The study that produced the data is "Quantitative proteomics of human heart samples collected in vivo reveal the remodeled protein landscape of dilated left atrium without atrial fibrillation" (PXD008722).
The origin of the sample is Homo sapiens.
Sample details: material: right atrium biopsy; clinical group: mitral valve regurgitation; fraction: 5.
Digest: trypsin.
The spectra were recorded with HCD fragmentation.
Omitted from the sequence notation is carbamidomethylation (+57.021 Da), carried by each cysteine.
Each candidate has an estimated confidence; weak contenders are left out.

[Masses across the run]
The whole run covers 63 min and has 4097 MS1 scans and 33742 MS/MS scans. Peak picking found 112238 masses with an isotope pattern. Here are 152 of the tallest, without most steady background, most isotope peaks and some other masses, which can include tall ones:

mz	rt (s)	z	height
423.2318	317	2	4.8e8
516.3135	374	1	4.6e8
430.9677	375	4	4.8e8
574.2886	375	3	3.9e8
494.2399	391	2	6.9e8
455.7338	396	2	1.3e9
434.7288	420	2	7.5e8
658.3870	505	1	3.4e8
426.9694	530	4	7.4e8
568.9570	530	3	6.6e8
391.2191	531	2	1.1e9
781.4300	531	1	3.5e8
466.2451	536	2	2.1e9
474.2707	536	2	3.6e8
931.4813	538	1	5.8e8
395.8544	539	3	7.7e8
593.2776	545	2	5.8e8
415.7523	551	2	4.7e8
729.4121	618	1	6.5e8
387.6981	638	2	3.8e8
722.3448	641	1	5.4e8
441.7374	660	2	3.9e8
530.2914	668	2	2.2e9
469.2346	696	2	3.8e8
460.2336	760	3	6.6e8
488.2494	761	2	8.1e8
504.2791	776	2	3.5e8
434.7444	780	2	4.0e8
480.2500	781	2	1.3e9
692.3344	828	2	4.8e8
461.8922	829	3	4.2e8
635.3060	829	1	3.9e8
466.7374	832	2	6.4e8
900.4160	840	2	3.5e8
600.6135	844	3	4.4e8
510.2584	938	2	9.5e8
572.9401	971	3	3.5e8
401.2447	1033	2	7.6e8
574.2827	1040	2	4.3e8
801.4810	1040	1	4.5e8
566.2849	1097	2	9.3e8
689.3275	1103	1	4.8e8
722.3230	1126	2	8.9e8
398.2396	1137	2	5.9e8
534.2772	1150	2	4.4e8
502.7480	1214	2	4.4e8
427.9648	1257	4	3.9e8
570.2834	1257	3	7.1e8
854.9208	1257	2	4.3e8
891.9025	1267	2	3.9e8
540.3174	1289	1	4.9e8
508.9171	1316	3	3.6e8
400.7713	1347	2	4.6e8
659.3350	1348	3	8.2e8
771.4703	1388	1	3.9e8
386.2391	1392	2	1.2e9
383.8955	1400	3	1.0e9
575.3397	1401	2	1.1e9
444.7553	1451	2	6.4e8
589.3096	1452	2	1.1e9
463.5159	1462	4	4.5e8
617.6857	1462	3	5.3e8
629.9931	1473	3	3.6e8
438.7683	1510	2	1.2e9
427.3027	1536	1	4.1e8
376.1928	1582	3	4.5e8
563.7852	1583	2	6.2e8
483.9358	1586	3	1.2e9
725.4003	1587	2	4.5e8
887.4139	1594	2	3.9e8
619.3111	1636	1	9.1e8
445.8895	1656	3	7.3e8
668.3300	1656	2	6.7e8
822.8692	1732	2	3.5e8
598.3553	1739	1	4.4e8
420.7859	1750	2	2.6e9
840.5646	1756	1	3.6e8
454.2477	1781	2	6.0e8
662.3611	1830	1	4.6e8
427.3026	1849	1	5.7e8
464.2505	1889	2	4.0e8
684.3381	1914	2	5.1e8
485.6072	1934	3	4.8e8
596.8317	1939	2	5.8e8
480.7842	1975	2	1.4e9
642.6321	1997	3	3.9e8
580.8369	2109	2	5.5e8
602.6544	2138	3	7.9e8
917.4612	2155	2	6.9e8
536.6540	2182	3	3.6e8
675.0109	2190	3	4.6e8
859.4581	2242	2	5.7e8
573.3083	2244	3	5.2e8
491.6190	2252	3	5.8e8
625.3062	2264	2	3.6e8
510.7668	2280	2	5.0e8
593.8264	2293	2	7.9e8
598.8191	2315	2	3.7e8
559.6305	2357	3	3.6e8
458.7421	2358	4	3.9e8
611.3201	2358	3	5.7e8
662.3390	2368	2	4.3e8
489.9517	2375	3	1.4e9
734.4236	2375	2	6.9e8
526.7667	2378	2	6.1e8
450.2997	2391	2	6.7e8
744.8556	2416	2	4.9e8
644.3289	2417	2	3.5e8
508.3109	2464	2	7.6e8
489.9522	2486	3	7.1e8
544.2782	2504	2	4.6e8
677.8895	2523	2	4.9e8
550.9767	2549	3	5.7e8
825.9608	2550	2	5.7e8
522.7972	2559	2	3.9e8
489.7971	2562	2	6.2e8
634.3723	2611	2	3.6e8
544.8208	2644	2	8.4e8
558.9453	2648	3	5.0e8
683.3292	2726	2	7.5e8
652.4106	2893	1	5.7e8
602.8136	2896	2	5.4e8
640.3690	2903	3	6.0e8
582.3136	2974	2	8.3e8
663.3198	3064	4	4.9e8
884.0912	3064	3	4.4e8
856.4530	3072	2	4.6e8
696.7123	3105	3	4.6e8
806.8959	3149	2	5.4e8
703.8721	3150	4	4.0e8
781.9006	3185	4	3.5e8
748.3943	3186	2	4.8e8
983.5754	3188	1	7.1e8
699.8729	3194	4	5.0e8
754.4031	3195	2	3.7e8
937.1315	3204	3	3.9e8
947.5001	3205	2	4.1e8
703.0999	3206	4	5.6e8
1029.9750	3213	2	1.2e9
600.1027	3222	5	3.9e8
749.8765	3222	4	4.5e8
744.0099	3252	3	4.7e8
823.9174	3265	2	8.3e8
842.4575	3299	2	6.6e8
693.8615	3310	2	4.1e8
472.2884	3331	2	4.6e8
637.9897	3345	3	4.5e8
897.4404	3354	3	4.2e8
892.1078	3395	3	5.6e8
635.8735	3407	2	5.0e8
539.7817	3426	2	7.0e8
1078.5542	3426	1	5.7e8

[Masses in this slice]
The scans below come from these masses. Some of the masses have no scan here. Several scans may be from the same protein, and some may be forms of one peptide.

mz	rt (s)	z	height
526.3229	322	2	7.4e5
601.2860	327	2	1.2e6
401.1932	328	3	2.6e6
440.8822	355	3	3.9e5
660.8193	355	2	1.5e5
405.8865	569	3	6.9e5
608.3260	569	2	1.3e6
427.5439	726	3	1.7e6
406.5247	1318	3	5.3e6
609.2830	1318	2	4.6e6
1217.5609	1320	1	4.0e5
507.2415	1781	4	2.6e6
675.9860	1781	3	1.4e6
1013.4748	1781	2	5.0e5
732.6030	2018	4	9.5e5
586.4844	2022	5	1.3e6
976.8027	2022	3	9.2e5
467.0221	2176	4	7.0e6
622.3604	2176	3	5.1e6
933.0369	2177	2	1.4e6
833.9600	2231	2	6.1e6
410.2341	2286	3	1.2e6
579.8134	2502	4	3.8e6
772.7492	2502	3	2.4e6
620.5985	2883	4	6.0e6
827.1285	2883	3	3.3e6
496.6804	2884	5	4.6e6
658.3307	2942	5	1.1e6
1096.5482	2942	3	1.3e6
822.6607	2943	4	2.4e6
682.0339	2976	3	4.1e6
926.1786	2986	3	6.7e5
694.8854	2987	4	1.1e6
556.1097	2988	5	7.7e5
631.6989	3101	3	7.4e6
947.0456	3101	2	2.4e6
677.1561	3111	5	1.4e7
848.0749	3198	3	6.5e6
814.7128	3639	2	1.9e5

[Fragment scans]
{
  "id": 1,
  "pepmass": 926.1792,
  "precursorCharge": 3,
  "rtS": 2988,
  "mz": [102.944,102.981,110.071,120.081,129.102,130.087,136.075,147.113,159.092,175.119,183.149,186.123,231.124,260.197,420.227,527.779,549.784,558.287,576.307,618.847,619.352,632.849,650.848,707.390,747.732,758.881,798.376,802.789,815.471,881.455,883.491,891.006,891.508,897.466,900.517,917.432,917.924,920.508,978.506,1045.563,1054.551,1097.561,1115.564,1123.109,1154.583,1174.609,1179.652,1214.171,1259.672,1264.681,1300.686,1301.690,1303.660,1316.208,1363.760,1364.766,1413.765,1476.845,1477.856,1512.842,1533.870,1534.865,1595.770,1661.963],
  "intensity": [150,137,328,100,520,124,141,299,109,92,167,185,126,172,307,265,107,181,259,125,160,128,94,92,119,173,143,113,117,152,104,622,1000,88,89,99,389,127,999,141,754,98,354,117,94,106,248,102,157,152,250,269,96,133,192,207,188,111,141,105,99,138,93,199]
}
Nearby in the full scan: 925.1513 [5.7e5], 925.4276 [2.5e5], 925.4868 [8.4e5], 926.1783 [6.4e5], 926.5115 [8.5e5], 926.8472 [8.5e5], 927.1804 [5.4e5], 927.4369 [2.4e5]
Annotated peaks: 110.07 is immonium H | 120.08 is immonium F | 129.10 is y1-H2O | 130.09 is y1-NH3 | 147.11 is y1 | 186.12 is int(GK) | 260.20 is y2 | 420.23 is y3 | 527.78 is b9^2 | 558.29 is y9^2 | 576.31 is b10^2 | 632.85 is b11^2 | 650.85 is y11^2 | 707.39 is y12^2 | 881.46 is y7 | 883.49 is b7 | 891.01 is b16-H2O^2 | 891.51 is b16-NH3^2 | 920.51 is p-NH3^3 | 978.51 is y8 | 1054.55 is b9 | 1097.56 is y9-H2O | 1115.56 is y9 | 1264.68 is b11 | 1300.69 is y11 | 1301.69 is y11 isotope | 1363.76 is b12 | 1364.77 is b12 isotope | 1413.77 is y12 | 1476.85 is b13 | 1477.86 is b13 isotope | 1512.84 is y13 | 1533.87 is b14 | 1534.87 is b14 isotope | 1661.96 is b15
Interpretation: IEEIRLEGNPIVLGKHPNSFICLK [secure]
Source protein: Mimecan (OGN, P20774)

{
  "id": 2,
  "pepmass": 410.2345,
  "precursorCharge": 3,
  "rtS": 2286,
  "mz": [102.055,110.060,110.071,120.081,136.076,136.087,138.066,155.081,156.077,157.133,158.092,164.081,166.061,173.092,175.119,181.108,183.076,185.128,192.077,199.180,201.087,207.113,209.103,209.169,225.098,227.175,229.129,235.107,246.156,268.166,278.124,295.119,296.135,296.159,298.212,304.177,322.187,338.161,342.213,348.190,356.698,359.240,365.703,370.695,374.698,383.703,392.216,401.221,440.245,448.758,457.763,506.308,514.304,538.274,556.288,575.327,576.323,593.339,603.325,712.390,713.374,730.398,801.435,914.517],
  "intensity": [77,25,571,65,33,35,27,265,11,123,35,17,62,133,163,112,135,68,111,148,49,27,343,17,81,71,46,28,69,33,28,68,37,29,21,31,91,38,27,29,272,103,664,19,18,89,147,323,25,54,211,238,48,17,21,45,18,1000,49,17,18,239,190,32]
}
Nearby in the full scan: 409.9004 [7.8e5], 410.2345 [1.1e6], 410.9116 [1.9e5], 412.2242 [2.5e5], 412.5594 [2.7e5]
Annotated peaks: 102.06 is a1 | 110.07 is immonium H | 120.08 is immonium F | 157.13 is int(AL-CO) | 158.09 is y1-NH3 | 173.09 is a2 | 175.12 is y1 | 181.11 is int(AH-CO) | 183.08 is b2-H2O | 185.13 is int(AL) | 199.18 is int(LL-CO) | 201.09 is b2 | 207.11 is int(SF-CO) | 209.10 is int(AH) | 225.10 is int(HS) | 227.18 is int(LL) | 229.13 is y2-NH3 | 235.11 is int(SF) | 246.16 is y2 | 278.12 is int(AHS-H2O) | 296.14 is int(AHS) | 296.16 is b3-H2O | 298.21 is int(ALL) | 322.19 is int(LAH) | 342.21 is y3-NH3 | 348.19 is int(SFL) | 356.70 is y6-H2O^2 | 359.24 is y3 | 365.70 is y6^2 | 392.22 is y7-H2O^2 | 401.22 is y7^2 | 448.76 is y8-H2O^2 | 457.76 is y8^2 | 506.31 is y4 | 514.30 is y9^2 | 575.33 is y5-H2O | 593.34 is y5 | 712.39 is y6-H2O | 713.37 is y6-NH3 | 730.40 is y6 | 801.44 is y7 | 914.52 is y8
Interpretation: EALLAHSFLAR with an M+1 precursor [probable]

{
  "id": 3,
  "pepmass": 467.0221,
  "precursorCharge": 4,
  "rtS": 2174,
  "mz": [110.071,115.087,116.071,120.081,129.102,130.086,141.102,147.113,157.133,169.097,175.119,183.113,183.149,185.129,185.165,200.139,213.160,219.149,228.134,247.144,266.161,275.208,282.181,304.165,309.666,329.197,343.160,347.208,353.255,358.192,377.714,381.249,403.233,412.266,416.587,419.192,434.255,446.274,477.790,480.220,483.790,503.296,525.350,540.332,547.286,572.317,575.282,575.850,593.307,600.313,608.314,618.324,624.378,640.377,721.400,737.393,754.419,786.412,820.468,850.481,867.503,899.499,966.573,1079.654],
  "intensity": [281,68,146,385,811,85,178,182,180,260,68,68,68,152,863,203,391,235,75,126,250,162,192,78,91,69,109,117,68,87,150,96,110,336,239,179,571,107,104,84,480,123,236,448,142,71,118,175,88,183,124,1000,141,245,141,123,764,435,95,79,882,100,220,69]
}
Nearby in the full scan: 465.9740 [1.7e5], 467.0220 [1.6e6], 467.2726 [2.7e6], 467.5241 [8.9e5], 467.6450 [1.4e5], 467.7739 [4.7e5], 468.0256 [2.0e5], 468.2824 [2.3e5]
Annotated peaks: 110.07 is immonium H | 120.08 is immonium F | 129.10 is y1-H2O | 130.09 is y1-NH3 | 141.10 is int(PA-CO) | 147.11 is y1 | 157.13 is int(AL-CO) | 169.10 is int(PA) | 183.11 is b2-NH3 | 185.13 is int(AL) | 185.17 is int(LV-CO) | 200.14 is b2 | 213.16 is int(LV) | 219.15 is int(FV-CO) | 228.13 is int(LN) | 247.14 is int(FV) | 266.16 is int(HK) | 275.21 is y2 | 282.18 is int(PAL) | 304.17 is int(FVG) | 309.67 is b6^2 | 329.20 is b3-H2O | 343.16 is int(LND) | 347.21 is b3 | 358.19 is b7^2 | 377.71 is y6^2 | 381.25 is int(PALV) | 412.27 is y3 | 416.59 is y11^3 | 419.19 is int(FVGD) | 434.26 is y7^2 | 446.27 is b4 | 480.22 is int(NDIH) | 483.79 is y8^2 | 503.30 is b5 | 525.35 is y4 | 540.33 is y9^2 | 575.85 is y10^2 | 600.31 is b6-H2O | 618.32 is b6 | 624.38 is y11^2 | 640.38 is y5 | 737.39 is y6-NH3 | 754.42 is y6 | 786.41 is b8 | 850.48 is y7-NH3 | 867.50 is y7 | 899.50 is b9 | 966.57 is y8 | 1079.65 is y9
Interpretation: AKFVGDPALVLNDIHKK [secure]
Source protein: Dystroglycan 1 (DAG1, Q14118)

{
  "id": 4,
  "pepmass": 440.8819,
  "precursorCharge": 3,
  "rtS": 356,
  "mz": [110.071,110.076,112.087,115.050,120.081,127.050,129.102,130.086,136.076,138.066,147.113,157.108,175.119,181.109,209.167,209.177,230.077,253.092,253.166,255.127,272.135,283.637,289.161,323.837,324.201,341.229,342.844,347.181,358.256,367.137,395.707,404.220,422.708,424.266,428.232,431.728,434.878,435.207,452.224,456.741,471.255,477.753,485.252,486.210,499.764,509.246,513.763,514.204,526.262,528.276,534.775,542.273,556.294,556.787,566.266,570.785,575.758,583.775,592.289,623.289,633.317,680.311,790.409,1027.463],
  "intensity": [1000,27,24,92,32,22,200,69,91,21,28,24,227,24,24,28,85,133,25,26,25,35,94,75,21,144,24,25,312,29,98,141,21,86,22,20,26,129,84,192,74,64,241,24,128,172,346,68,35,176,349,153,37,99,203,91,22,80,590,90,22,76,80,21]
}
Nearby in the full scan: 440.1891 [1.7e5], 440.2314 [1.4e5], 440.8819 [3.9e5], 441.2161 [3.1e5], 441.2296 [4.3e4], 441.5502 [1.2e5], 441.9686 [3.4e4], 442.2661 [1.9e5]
Annotated peaks: 110.07 is immonium H | 112.09 is immonium R-NH3 | 120.08 is immonium F | 127.05 is b2^2 | 157.11 is y1-H2O | 175.12 is y1 | 230.08 is int(DN) | 253.09 is b2 | 347.18 is y5-NH3^2 | 367.14 is b3 | 395.71 is y6-NH3^2 | 404.22 is y6^2 | 434.88 is p-H2O^3 | 435.21 is p-NH3^3 | 477.75 is y7^2 | 486.21 is a4 | 514.20 is b4 | 526.26 is y8-NH3^2 | 534.78 is y8^2 | 556.29 is y4-NH3 | 583.78 is y9-NH3^2 | 592.29 is y9^2 | 633.32 is int(PHNQR) | 790.41 is y6-NH3
Interpretation: HDNFPHNQRR [secure]
Source protein: Translin-associated protein X (TSNAX, Q99598)

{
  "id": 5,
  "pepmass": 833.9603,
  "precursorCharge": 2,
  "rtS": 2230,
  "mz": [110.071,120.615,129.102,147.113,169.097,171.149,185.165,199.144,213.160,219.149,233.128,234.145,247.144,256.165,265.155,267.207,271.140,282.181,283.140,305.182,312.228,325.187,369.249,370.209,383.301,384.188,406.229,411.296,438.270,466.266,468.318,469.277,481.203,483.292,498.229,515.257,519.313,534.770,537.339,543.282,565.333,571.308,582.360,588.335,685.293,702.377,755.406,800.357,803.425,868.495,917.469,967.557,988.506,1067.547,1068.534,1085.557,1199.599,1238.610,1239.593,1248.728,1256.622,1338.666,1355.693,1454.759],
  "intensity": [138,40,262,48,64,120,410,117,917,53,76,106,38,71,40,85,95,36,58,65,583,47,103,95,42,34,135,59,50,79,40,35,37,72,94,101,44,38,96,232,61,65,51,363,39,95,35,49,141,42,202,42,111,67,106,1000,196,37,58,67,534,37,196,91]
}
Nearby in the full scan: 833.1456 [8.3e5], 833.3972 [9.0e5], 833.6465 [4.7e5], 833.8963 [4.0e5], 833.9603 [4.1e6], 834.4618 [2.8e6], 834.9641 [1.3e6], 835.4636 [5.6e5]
Annotated peaks: 110.07 is immonium H | 129.10 is y1-H2O | 147.11 is y1 | 219.15 is a2 | 247.14 is b2 | 498.23 is b5-H2O | 702.38 is y13-NH3^2 | 755.41 is y6 | 868.50 is y7 | 967.56 is y8 | 1248.73 is y11
Interpretation: FVGDPALVLN[Deamidated]DIHKK [uncertain]
Source protein: Dystroglycan 1 (DAG1, Q14118), if the peptide is right

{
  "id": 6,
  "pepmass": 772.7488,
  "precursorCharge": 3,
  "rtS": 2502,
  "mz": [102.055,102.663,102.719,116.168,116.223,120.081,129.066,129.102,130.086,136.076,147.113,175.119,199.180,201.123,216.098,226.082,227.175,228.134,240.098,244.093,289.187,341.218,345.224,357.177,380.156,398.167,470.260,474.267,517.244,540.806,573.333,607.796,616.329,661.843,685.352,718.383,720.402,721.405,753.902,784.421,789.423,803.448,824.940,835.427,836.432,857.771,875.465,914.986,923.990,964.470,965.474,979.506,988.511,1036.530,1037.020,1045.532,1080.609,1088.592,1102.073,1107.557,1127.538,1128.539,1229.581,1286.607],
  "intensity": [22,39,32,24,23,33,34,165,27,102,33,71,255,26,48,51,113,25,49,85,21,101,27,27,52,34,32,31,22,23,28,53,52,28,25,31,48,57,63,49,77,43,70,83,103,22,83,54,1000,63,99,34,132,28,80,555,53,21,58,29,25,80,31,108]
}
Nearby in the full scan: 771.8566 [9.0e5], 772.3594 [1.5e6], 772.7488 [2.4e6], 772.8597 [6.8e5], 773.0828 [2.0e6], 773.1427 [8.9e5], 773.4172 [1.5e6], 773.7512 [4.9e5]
Annotated peaks: 102.06 is immonium E | 136.08 is immonium Y | 175.12 is y1 | 199.18 is a2 | 216.10 is int(NE-CO) | 226.08 is int(NE-H2O) | 227.18 is b2 | 228.13 is int(IN) | 244.09 is int(NE) | 341.22 is b3 | 357.18 is int(INE) | 470.26 is b4 | 661.84 is y12^2 | 718.38 is y13^2 | 753.90 is y14^2 | 789.42 is y15^2 | 803.45 is y7 | 824.94 is y16^2 | 875.47 is y17^2 | 914.99 is y18-H2O^2 | 923.99 is y18^2 | 979.51 is y19-H2O^2 | 988.51 is y19^2 | 1036.53 is y20-H2O^2 | 1037.02 is y20-NH3^2 | 1045.53 is y20^2 | 1102.07 is y21^2
Interpretation: IINEPTAAAIAYGLDRTGKGER [secure]
Source protein: Heat shock 70 kDa protein 1A (HSPA1A, P0DMV8)

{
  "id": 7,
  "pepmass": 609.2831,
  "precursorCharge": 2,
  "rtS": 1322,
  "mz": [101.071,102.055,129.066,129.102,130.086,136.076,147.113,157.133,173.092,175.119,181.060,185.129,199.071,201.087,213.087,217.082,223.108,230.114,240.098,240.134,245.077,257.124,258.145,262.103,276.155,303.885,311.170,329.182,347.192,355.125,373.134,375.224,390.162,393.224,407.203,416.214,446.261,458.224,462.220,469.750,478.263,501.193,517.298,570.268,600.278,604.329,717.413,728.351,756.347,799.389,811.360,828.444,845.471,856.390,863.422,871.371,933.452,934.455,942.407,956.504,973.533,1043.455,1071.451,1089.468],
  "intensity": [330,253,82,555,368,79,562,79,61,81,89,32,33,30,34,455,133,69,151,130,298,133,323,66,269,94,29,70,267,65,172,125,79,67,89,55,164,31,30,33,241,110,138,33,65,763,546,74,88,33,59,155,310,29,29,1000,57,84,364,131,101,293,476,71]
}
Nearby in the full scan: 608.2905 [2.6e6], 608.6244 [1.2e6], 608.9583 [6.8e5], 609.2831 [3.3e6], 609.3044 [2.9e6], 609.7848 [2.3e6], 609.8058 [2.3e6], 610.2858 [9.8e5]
Annotated peaks: 102.06 is immonium E | 129.10 is y1-H2O | 130.09 is y1-NH3 | 136.08 is immonium Y | 147.11 is y1 | 223.11 is a2 | 258.15 is y2-H2O | 276.16 is y2 | 329.18 is y3-H2O | 347.19 is y3 | 407.20 is b3 | 462.22 is y4 | 570.27 is b4 | 600.28 is p-H2O^2 | 728.35 is a5 | 756.35 is b5 | 811.36 is y6 | 871.37 is b6 | 942.41 is b7 | 1043.46 is a8 | 1071.45 is b8
Interpretation: SYRYWDAEK [secure]
Source protein: Aspartate aminotransferase, cytoplasmic (GOT1, P17174)
Apparently also in the isolation window: DEQQISAAVEK (2+, m/z 609.30): 245.08 is b2 | 373.13 is b3 | 375.22 is y3 | 446.26 is y4 | 501.19 is b4 | 517.30 is y5 | 604.33 is y6 | 717.41 is y7 | 845.47 is y8 | 973.53 is y9

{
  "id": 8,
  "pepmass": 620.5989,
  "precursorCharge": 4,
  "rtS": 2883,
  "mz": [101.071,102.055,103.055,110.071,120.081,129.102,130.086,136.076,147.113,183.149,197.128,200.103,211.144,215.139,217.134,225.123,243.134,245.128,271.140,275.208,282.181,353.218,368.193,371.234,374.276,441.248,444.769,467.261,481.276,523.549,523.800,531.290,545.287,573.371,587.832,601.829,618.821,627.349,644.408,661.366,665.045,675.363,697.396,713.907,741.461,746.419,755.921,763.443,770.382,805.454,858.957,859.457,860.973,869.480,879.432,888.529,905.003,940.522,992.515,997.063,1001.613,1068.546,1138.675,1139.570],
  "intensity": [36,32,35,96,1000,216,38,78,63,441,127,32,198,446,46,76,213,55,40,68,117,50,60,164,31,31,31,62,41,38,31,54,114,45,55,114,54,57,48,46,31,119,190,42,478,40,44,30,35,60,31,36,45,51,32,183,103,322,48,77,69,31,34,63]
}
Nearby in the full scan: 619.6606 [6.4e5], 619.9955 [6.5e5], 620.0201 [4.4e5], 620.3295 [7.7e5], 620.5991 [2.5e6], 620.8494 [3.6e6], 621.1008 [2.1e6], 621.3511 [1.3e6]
Annotated peaks: 101.07 is immonium Q | 102.06 is a1 | 110.07 is immonium H | 120.08 is immonium F | 129.10 is y1-H2O | 130.09 is y1-NH3 | 147.11 is y1 | 183.15 is int(PI-CO) | 200.10 is int(AQ) | 211.14 is int(PI) | 215.14 is a2 | 217.13 is int(FP-CO) | 225.12 is b2-H2O | 243.13 is b2 | 245.13 is int(FP) | 271.14 is int(AAQ) | 275.21 is y2 | 282.18 is int(PIA) | 353.22 is int(PIAA) | 368.19 is int(PAAQ) | 371.23 is y7^2 | 374.28 is y3 | 444.77 is y8^2 | 467.26 is int(PAAQV) | 481.28 is int(PIAAQ) | 531.29 is b14^3 | 573.37 is y5 | 627.35 is y17^3 | 644.41 is y6 | 665.05 is y18^3 | 697.40 is y19^3 | 741.46 is y7 | 746.42 is y20^3 | 755.92 is y13^2 | 805.45 is y14^2 | 869.48 is y15^2 | 888.53 is y8 | 905.00 is y16^2 | 940.52 is y17^2 | 997.06 is y18^2 | 1001.61 is y9 | 1138.68 is y10
Interpretation: ELFPIAAQVDKEHLFPAAQVKK [secure]
Source protein: Short-chain specific acyl-CoA dehydrogenase, mitochondrial (ACADS, P16219)

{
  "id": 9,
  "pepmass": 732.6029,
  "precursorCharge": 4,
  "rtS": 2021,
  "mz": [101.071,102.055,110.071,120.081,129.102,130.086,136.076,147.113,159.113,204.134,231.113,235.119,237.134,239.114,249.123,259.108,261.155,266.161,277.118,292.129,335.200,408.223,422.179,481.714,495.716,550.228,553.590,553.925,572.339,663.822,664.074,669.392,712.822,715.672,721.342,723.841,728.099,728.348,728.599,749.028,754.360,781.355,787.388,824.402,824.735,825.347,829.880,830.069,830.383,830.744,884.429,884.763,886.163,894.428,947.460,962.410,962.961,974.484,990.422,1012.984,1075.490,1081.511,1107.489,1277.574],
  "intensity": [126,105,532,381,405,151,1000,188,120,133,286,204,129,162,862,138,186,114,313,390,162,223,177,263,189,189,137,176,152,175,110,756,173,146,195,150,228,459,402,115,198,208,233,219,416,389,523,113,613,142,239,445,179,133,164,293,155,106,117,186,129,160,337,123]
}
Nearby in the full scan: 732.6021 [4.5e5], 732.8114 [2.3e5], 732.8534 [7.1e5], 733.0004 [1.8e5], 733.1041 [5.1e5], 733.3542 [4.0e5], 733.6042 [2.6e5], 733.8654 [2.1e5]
Annotated peaks: 101.07 is immonium Q | 102.06 is a1 | 110.07 is immonium H | 120.08 is immonium F | 129.10 is y1-H2O | 130.09 is y1-NH3 | 136.08 is immonium Y | 147.11 is y1 | 204.13 is y2 | 235.12 is int(PH) | 237.13 is int(VH) | 239.11 is int(HT) | 249.12 is a2 | 259.11 is b2-H2O | 261.16 is y3 | 266.16 is int(HK) | 277.12 is b2 | 292.13 is int(YQ) | 408.22 is y4 | 481.71 is y8^2 | 550.23 is b4-H2O | 553.59 is y14^3 | 553.93 is y14^3 isotope | 712.82 is y12^2 | 721.34 is y18^3 | 728.10 is p-H2O^4 | 728.35 is p-NH3^4 | 728.60 is p-NH3^4 isotope | 754.36 is y19^3 | 781.36 is y13^2 | 787.39 is y20^3 | 825.35 is y7 | 829.88 is y14^2 | 830.07 is y21^3 | 830.38 is y14^2 isotope | 884.43 is y22^3 | 884.76 is y22^3 isotope | 962.41 is y8 | 974.48 is b16-H2O^2 | 1012.98 is y17^2 | 1075.49 is y9 | 1081.51 is y18^2 | 1277.57 is y11
Interpretation: EFYQVVHTHKPHFMALHCQEFGGK [secure]
Source protein: Inositol polyphosphate-5-phosphatase A (INPP5A, Q14642)

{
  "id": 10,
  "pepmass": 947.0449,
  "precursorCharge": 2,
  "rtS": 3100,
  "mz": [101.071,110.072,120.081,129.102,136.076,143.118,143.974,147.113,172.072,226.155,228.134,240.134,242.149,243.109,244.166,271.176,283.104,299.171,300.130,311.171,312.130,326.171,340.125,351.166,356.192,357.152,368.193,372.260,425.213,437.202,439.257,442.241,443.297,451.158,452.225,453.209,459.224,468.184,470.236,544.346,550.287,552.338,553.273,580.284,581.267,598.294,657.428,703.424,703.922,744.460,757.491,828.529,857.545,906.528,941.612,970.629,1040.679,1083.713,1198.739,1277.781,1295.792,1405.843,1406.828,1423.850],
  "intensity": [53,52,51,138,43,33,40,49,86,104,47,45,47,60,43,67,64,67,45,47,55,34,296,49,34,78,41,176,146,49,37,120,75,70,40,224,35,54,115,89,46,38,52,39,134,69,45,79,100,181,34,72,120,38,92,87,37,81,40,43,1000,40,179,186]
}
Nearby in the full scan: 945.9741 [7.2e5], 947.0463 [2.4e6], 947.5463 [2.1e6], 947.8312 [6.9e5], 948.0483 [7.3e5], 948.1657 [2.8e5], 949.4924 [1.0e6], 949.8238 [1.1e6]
Annotated peaks: 101.07 is immonium Q | 129.10 is y1-H2O | 147.11 is y1 | 172.07 is b2 | 226.16 is int(PK) | 228.13 is int(GGI) | 242.15 is int(IQ) | 243.11 is b3 | 283.10 is b4-NH3 | 299.17 is int(GIQ) | 300.13 is b4 | 326.17 is int(PDL) | 340.13 is b5-NH3 | 356.19 is int(GGIQ) | 357.15 is b5 | 372.26 is y3 | 439.26 is int(PDLL) | 442.24 is a6 | 443.30 is y4 | 452.23 is b6-H2O | 453.21 is b6-NH3 | 470.24 is b6 | 544.35 is y5 | 552.34 is int(PDLLI) | 580.28 is b7-H2O | 581.27 is b7-NH3 | 598.29 is b7 | 657.43 is y6 | 703.42 is y13-H2O^2 | 703.92 is y13-NH3^2 | 744.46 is y7 | 857.55 is y8 | 970.63 is y9 | 1083.71 is y10 | 1198.74 is y11 | 1277.78 is y12-H2O | 1295.79 is y12 | 1405.84 is y13-H2O | 1406.83 is y13-NH3 | 1423.85 is y13
Interpretation: GNAGGIQPDLLISLTAPKK [secure]
Source protein: NAD(P)H-hydrate epimerase (NAXE, Q8NCW5)

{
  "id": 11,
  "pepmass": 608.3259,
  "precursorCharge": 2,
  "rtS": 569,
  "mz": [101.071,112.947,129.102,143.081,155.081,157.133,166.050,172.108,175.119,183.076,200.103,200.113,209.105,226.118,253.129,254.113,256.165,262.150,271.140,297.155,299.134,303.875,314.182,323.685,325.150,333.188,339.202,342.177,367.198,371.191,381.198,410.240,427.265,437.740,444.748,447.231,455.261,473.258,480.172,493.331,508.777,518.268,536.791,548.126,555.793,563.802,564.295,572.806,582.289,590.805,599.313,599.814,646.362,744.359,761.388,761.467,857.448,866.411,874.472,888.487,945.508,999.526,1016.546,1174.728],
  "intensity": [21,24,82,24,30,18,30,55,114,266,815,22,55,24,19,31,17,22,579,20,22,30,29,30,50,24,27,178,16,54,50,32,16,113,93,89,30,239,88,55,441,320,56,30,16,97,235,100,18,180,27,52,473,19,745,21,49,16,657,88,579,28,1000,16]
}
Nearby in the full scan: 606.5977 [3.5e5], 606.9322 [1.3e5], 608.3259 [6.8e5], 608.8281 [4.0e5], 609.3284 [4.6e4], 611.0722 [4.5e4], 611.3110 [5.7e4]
Annotated peaks: 101.07 is immonium Q | 143.08 is int(AA) | 172.11 is a2 | 175.12 is y1 | 183.08 is b2-NH3 | 200.10 is b2 | 253.13 is b3-H2O | 254.11 is b3-NH3 | 256.17 is int(AAL) | 262.15 is y2 | 271.14 is b3 | 314.18 is a4 | 323.69 is y6^2 | 325.15 is b4-NH3 | 333.19 is y3 | 342.18 is b4 | 371.19 is int(AALD) | 381.20 is y7^2 | 427.27 is a5 | 437.74 is y8^2 | 447.23 is y4 | 455.26 is b5 | 473.26 is y9^2 | 508.78 is y10^2 | 518.27 is y5 | 563.80 is y11-H2O^2 | 564.30 is y11-NH3^2 | 572.81 is y11^2 | 599.81 is p-NH3^2 | 646.36 is y6 | 744.36 is y7-NH3 | 761.39 is y7 | 857.45 is y8-NH3 | 874.47 is y8 | 945.51 is y9 | 999.53 is y10-NH3 | 1016.55 is y10
Interpretation: AQAALDKANASR [secure]
Source protein: Laminin subunit beta-2 (LAMB2, P55268)

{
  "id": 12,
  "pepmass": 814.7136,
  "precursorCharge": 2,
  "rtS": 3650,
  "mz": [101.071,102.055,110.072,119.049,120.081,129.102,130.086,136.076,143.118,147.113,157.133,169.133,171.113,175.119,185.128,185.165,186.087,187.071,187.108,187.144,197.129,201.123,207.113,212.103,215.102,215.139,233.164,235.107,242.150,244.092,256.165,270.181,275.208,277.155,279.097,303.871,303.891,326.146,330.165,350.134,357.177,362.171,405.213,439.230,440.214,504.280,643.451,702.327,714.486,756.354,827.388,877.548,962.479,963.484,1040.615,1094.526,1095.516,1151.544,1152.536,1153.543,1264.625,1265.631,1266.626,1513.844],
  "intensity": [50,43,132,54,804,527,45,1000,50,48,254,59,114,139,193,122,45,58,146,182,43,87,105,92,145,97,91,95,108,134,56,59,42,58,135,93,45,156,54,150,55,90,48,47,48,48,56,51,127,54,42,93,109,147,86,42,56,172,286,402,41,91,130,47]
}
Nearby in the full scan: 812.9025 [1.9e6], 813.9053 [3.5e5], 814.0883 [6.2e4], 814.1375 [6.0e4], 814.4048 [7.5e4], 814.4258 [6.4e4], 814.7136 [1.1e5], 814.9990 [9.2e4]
Annotated peaks: -
Interpretation: no confident match

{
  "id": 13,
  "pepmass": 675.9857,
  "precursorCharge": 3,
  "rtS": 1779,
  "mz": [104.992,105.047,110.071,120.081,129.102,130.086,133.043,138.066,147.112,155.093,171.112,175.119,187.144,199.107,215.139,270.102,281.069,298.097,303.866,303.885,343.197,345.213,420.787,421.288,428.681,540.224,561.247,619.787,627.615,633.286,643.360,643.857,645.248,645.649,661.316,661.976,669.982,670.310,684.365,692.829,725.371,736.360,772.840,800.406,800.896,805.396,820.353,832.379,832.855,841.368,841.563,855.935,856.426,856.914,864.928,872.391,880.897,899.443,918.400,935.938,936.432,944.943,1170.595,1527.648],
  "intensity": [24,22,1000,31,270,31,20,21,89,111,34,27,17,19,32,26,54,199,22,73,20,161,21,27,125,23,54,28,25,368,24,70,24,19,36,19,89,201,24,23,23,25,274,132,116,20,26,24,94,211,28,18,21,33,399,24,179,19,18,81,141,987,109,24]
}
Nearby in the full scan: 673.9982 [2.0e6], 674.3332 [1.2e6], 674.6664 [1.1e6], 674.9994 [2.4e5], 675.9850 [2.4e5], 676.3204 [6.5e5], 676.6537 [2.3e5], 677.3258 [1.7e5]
Annotated peaks: 110.07 is immonium H | 120.08 is immonium F | 129.10 is y1-H2O | 130.09 is y1-NH3 | 133.04 is immonium C(cam) | 147.11 is y1 | 171.11 is int(PT-CO) | 199.11 is int(PT) | 270.10 is a2 | 298.10 is b2 | 345.21 is y3 | 428.68 is b6^2 | 540.22 is b4 | 669.98 is p-H2O^3 | 670.31 is p-NH3^3 | 800.41 is y12^2 | 832.86 is b12-NH3^2 | 841.37 is b12^2 | 864.93 is y13^2 | 880.90 is b13-H2O^2 | 935.94 is y14-H2O^2 | 936.43 is y14-NH3^2 | 944.94 is y14^2 | 1170.60 is y9
Interpretation: HCELCRPFFYRDPTK [secure]
Source protein: Laminin subunit beta-2 (LAMB2, P55268)

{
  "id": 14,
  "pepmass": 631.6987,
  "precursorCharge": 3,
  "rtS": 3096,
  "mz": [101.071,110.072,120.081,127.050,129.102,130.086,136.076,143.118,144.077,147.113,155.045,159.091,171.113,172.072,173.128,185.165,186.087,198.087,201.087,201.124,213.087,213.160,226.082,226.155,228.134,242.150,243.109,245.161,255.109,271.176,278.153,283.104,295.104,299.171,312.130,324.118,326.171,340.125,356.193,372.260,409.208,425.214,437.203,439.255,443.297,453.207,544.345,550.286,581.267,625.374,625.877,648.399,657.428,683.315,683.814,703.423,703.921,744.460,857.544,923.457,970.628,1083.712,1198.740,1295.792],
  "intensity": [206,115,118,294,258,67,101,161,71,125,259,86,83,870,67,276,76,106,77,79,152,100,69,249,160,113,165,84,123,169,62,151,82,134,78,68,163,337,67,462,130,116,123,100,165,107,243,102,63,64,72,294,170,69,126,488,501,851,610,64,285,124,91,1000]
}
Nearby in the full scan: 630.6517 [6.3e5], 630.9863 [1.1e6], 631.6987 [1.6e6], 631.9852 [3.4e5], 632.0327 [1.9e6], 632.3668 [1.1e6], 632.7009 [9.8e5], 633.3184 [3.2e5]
Same neutral mass as scan 10, at another charge and at about the same time. Recurring here: scan 10's y5, y6, y7, y8, y9, y10, y11 and y12.
Annotated peaks: 101.07 is immonium Q | 129.10 is y1-H2O | 130.09 is y1-NH3 | 143.12 is int(GI-CO) | 144.08 is a2 | 147.11 is y1 | 155.05 is b2-NH3 | 171.11 is int(GI) | 172.07 is b2 | 173.13 is int(IS-CO) | 186.09 is int(NA) | 201.12 is int(IS) | 213.09 is int(PD) | 226.08 is b3-NH3 | 226.16 is int(PK) | 228.13 is int(GGI) | 242.15 is int(IQ) | 243.11 is b3 | 283.10 is b4-NH3 | 299.17 is int(GIQ) | 326.17 is int(PDL) | 340.13 is b5-NH3 | 356.19 is int(GGIQ) | 372.26 is y3 | 439.26 is int(PDLL) | 443.30 is y4 | 453.21 is b6-NH3 | 544.35 is y5 | 581.27 is b7-NH3 | 648.40 is y12^2 | 657.43 is y6 | 703.42 is y13-H2O^2 | 703.92 is y13-NH3^2 | 744.46 is y7 | 857.54 is y8 | 923.46 is b10 | 970.63 is y9 | 1083.71 is y10 | 1198.74 is y11 | 1295.79 is y12
Interpretation: GNAGGIQPDLLISLTAPKK [secure]
Source protein: NAD(P)H-hydrate epimerase (NAXE, Q8NCW5)

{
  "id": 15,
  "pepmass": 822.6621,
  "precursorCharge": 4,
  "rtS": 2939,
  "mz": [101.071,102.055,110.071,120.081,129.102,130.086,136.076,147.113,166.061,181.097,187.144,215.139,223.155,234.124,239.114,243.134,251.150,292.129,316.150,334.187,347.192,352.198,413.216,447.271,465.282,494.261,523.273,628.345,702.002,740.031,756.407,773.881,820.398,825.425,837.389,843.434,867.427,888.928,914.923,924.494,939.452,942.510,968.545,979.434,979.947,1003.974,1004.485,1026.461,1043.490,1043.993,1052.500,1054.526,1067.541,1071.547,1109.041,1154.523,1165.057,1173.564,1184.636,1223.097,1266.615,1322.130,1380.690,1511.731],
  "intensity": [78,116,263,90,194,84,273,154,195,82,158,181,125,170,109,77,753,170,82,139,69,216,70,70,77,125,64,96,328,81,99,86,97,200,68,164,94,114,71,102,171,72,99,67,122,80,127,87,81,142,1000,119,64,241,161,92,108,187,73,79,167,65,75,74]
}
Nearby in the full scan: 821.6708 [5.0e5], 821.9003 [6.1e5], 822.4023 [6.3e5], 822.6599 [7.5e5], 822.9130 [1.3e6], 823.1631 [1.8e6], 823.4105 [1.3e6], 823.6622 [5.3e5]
Annotated peaks: 101.07 is immonium Q | 102.06 is immonium E | 110.07 is immonium H | 120.08 is immonium F | 129.10 is y1-H2O | 130.09 is y1-NH3 | 136.08 is immonium Y | 147.11 is y1 | 187.14 is int(TI-CO) | 215.14 is int(TI) | 223.16 is a2 | 239.11 is int(HT) | 243.13 is int(EL) | 251.15 is b2 | 292.13 is int(YQ) | 316.15 is int(SVE) | 334.19 is b3-H2O | 347.19 is y3 | 352.20 is b3 | 413.22 is b7-H2O^2 | 447.27 is b4-H2O | 465.28 is b4 | 494.26 is y4 | 628.35 is b5 | 702.00 is y17^3 | 756.41 is b6 | 820.40 is y13^2 | 825.43 is b7-H2O | 843.43 is b7 | 888.93 is y14^2 | 924.49 is b8-H2O | 939.45 is y15^2 | 942.51 is b8 | 1003.97 is y16^2 | 1026.46 is y8 | 1043.49 is y17-H2O^2 | 1043.99 is y17-NH3^2 | 1052.50 is y17^2 | 1054.53 is b9-NH3 | 1071.55 is b9 | 1109.04 is y18^2 | 1154.52 is y9 | 1165.06 is y19-NH3^2 | 1173.56 is y19^2 | 1184.64 is b10 | 1223.10 is y20^2 | 1266.62 is y21^2 | 1322.13 is y22-NH3^2 | 1380.69 is y11 | 1511.73 is y12
Interpretation: LHTIYQSVELPETHQMLLQTCRDFAEK [secure]
Source protein: Short-chain specific acyl-CoA dehydrogenase, mitochondrial (ACADS, P16219)

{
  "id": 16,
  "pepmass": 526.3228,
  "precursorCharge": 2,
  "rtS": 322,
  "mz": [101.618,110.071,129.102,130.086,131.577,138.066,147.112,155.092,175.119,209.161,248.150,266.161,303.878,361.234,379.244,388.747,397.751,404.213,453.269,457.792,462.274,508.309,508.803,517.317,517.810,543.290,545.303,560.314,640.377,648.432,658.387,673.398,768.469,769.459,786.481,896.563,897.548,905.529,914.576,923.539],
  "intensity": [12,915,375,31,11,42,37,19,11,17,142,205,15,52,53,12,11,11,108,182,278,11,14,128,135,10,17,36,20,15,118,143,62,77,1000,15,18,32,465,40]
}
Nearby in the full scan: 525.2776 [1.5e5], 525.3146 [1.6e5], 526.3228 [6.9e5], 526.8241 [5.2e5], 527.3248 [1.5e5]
Annotated peaks: 110.07 is immonium H | 129.10 is y1-H2O | 130.09 is y1-NH3 | 147.11 is y1 | 248.15 is b2-H2O | 266.16 is b2 | 361.23 is b3-H2O | 379.24 is b3 | 388.75 is b6^2 | 404.21 is y3 | 453.27 is b7^2 | 457.79 is y7^2 | 517.32 is p-H2O^2 | 517.81 is p-NH3^2 | 543.29 is y4-NH3 | 560.31 is y4 | 648.43 is b5 | 673.40 is y5 | 768.47 is y6-H2O | 769.46 is y6-NH3 | 786.48 is y6 | 896.56 is y7-H2O | 897.55 is y7-NH3 | 905.53 is b7 | 914.58 is y7
Interpretation: HKLLRQEK [secure]
Source protein: Succinate--CoA ligase [ADP/GDP-forming] subunit alpha, mitochondrial (SUCLG1, P53597)

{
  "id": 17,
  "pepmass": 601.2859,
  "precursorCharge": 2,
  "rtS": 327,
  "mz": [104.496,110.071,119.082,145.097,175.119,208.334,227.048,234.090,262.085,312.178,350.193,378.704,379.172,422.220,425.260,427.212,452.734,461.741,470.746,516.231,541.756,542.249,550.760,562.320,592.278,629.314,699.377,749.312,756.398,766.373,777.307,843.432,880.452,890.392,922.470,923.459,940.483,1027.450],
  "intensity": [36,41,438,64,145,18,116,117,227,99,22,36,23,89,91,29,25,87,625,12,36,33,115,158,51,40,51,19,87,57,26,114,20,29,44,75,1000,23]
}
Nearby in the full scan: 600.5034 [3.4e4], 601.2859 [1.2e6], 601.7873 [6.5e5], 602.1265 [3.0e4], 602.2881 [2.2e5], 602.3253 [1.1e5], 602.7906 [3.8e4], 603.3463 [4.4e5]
Annotated peaks: 110.07 is immonium H | 175.12 is y1 | 234.09 is a2 | 262.09 is b2 | 312.18 is y2 | 350.19 is y5^2 | 378.70 is y6^2 | 379.17 is int(PSGH) | 422.22 is y7^2 | 425.26 is y3 | 461.74 is y8-H2O^2 | 470.75 is y8^2 | 516.23 is int(PSGHH) | 541.76 is y9-H2O^2 | 542.25 is y9-NH3^2 | 550.76 is y9^2 | 562.32 is y4 | 592.28 is p-H2O^2 | 629.31 is int(PSGHHL) | 699.38 is y5 | 749.31 is a7 | 756.40 is y6 | 777.31 is b7 | 843.43 is y7 | 890.39 is b8 | 922.47 is y8-H2O | 923.46 is y8-NH3 | 940.48 is y8 | 1027.45 is b9
Interpretation: TCPSGHHLHR [secure]
Source protein: Latent-transforming growth factor beta-binding protein 4 (LTBP4, Q8N2S1)

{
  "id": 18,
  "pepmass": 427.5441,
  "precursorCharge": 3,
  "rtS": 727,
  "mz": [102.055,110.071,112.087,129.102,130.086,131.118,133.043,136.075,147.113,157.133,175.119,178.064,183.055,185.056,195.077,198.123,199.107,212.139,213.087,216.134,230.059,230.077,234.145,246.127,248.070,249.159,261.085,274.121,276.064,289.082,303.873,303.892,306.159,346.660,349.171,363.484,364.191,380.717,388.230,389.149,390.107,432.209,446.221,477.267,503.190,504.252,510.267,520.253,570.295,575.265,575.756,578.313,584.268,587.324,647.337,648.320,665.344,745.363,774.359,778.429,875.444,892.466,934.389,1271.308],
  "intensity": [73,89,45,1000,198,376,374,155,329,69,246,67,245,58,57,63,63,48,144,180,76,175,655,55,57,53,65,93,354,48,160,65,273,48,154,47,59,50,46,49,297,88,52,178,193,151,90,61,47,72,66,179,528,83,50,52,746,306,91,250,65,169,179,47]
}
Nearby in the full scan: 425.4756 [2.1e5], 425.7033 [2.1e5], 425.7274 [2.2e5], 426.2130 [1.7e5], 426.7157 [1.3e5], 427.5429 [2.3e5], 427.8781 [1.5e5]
Annotated peaks: 129.10 is y1-H2O | 130.09 is y1-NH3 | 133.04 is immonium C(cam) | 147.11 is y1 | 216.13 is y2-H2O | 230.08 is int(DN) | 234.15 is y2 | 246.13 is a2 | 248.07 is int(CD-CO) | 274.12 is b2 | 276.06 is int(CD) | 349.17 is y3 | 380.72 is y7-H2O^2 | 389.15 is b3 | 390.11 is int(CDN) | 432.21 is int(STKN[Deamidated]) | 477.27 is y4 | 503.19 is b4 | 504.25 is y9^2 | 575.27 is y10-H2O^2 | 575.76 is y10-NH3^2 | 578.31 is y5 | 584.27 is y10^2 | 647.34 is y6-H2O | 648.32 is y6-NH3 | 665.34 is y6 | 778.43 is y7 | 875.44 is y8-NH3 | 892.47 is y8
Interpretation: LCDNLSTKN[Deamidated]SK [secure]
Source protein: Vitamin D-binding protein (GC, P02774)

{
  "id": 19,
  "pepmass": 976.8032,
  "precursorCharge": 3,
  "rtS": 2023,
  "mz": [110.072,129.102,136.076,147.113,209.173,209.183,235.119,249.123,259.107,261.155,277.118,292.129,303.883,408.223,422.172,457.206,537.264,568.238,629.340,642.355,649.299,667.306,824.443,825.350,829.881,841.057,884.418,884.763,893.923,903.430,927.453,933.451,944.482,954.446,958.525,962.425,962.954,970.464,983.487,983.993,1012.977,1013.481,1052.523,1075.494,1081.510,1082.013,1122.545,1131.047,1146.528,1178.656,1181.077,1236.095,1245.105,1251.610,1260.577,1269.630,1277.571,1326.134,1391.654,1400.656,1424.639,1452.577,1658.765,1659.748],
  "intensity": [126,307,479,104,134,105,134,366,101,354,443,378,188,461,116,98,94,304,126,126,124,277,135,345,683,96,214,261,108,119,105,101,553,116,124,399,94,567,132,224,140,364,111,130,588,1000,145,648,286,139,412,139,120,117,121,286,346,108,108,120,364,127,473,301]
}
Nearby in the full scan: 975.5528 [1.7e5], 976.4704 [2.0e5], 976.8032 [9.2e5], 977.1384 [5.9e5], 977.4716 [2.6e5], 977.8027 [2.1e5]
Annotated peaks: 110.07 is immonium H | 129.10 is y1-H2O | 136.08 is immonium Y | 147.11 is y1 | 235.12 is int(PH) | 249.12 is a2 | 259.11 is b2-H2O | 261.16 is y3 | 277.12 is b2 | 292.13 is int(YQ) | 408.22 is y4 | 422.17 is b3-H2O | 537.26 is y5 | 568.24 is b4 | 649.30 is b5-H2O | 667.31 is b5 | 825.35 is y7 | 829.88 is y14^2 | 893.92 is y15^2 | 903.43 is b7 | 933.45 is y23^3 | 962.43 is y8 | 970.46 is p-H2O^3 | 983.49 is b16^2 | 983.99 is b16^2 isotope | 1012.98 is y17^2 | 1013.48 is y17^2 isotope | 1075.49 is y9 | 1081.51 is y18^2 | 1082.01 is y18^2 isotope | 1131.05 is y19^2 | 1146.53 is y10 | 1236.10 is y21-NH3^2 | 1251.61 is b10-H2O | 1260.58 is b20^2 | 1269.63 is b10 | 1277.57 is y11 | 1326.13 is y22^2 | 1424.64 is y12 | 1658.77 is y14
Interpretation: EFYQVVHTHKPHFMALHCQEFGGK with an M+1 precursor [secure]
Source protein: Inositol polyphosphate-5-phosphatase A (INPP5A, Q14642)

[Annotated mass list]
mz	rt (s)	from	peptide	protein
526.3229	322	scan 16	HKLLRQEK	SUCLG1
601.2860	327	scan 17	TCPSGHHLHR	LTBP4
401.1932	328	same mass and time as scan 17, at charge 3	TCPSGHHLHR	LTBP4
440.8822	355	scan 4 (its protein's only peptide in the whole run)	HDNFPHNQRR	TSNAX (rests on one peptide)
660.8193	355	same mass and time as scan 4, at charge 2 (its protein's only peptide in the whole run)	HDNFPHNQRR	TSNAX (rests on one peptide)
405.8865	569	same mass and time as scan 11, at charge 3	AQAALDKANASR	LAMB2
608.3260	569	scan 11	AQAALDKANASR	LAMB2
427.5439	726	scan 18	LCDNLSTKN[Deamidated]SK	GC
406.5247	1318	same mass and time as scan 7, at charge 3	SYRYWDAEK	GOT1
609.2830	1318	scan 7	SYRYWDAEK	GOT1
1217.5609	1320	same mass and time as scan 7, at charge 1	SYRYWDAEK	GOT1
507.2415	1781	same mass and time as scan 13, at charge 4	HCELCRPFFYRDPTK	LAMB2
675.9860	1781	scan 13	HCELCRPFFYRDPTK	LAMB2
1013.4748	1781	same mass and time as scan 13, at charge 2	HCELCRPFFYRDPTK	LAMB2
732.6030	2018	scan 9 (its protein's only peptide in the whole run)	EFYQVVHTHKPHFMALHCQEFGGK	INPP5A (rests on one peptide)
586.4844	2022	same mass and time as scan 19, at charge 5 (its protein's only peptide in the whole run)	EFYQVVHTHKPHFMALHCQEFGGK with an M+1 precursor	INPP5A (rests on one peptide)
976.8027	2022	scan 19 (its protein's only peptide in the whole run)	EFYQVVHTHKPHFMALHCQEFGGK with an M+1 precursor	INPP5A (rests on one peptide)
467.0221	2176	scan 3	AKFVGDPALVLNDIHKK	DAG1
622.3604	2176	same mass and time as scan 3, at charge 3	AKFVGDPALVLNDIHKK	DAG1
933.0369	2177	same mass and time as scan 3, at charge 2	AKFVGDPALVLNDIHKK	DAG1
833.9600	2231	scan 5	FVGDPALVLN[Deamidated]DIHKK (only a guess)	DAG1, if the peptide is right
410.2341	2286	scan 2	EALLAHSFLAR with an M+1 precursor	-
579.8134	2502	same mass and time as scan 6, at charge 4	IINEPTAAAIAYGLDRTGKGER	HSPA1A
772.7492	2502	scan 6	IINEPTAAAIAYGLDRTGKGER	HSPA1A
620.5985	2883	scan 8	ELFPIAAQVDKEHLFPAAQVKK	ACADS
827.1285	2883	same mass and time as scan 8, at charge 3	ELFPIAAQVDKEHLFPAAQVKK	ACADS
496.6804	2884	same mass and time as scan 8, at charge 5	ELFPIAAQVDKEHLFPAAQVKK	ACADS
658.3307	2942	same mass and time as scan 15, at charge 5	LHTIYQSVELPETHQMLLQTCRDFAEK	ACADS
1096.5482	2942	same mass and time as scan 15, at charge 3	LHTIYQSVELPETHQMLLQTCRDFAEK	ACADS
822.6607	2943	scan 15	LHTIYQSVELPETHQMLLQTCRDFAEK	ACADS
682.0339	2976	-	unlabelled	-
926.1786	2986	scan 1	IEEIRLEGNPIVLGKHPNSFICLK	OGN
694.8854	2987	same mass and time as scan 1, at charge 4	IEEIRLEGNPIVLGKHPNSFICLK	OGN
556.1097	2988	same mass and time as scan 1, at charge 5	IEEIRLEGNPIVLGKHPNSFICLK	OGN
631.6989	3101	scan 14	GNAGGIQPDLLISLTAPKK	NAXE
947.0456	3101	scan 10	GNAGGIQPDLLISLTAPKK	NAXE
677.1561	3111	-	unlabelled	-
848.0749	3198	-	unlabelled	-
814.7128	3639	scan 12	unlabelled	-

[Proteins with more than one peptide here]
- Scans 8 and 15: 2 peptides of Short-chain specific acyl-CoA dehydrogenase, mitochondrial (ACADS, P16219). These scans cover residues 25-73 of its 412 residues.
- Scans 11 and 13: 2 peptides of Laminin subunit beta-2 (LAMB2, P55268). These scans cover residues 385-399 and 1491-1502 of its 1798 residues.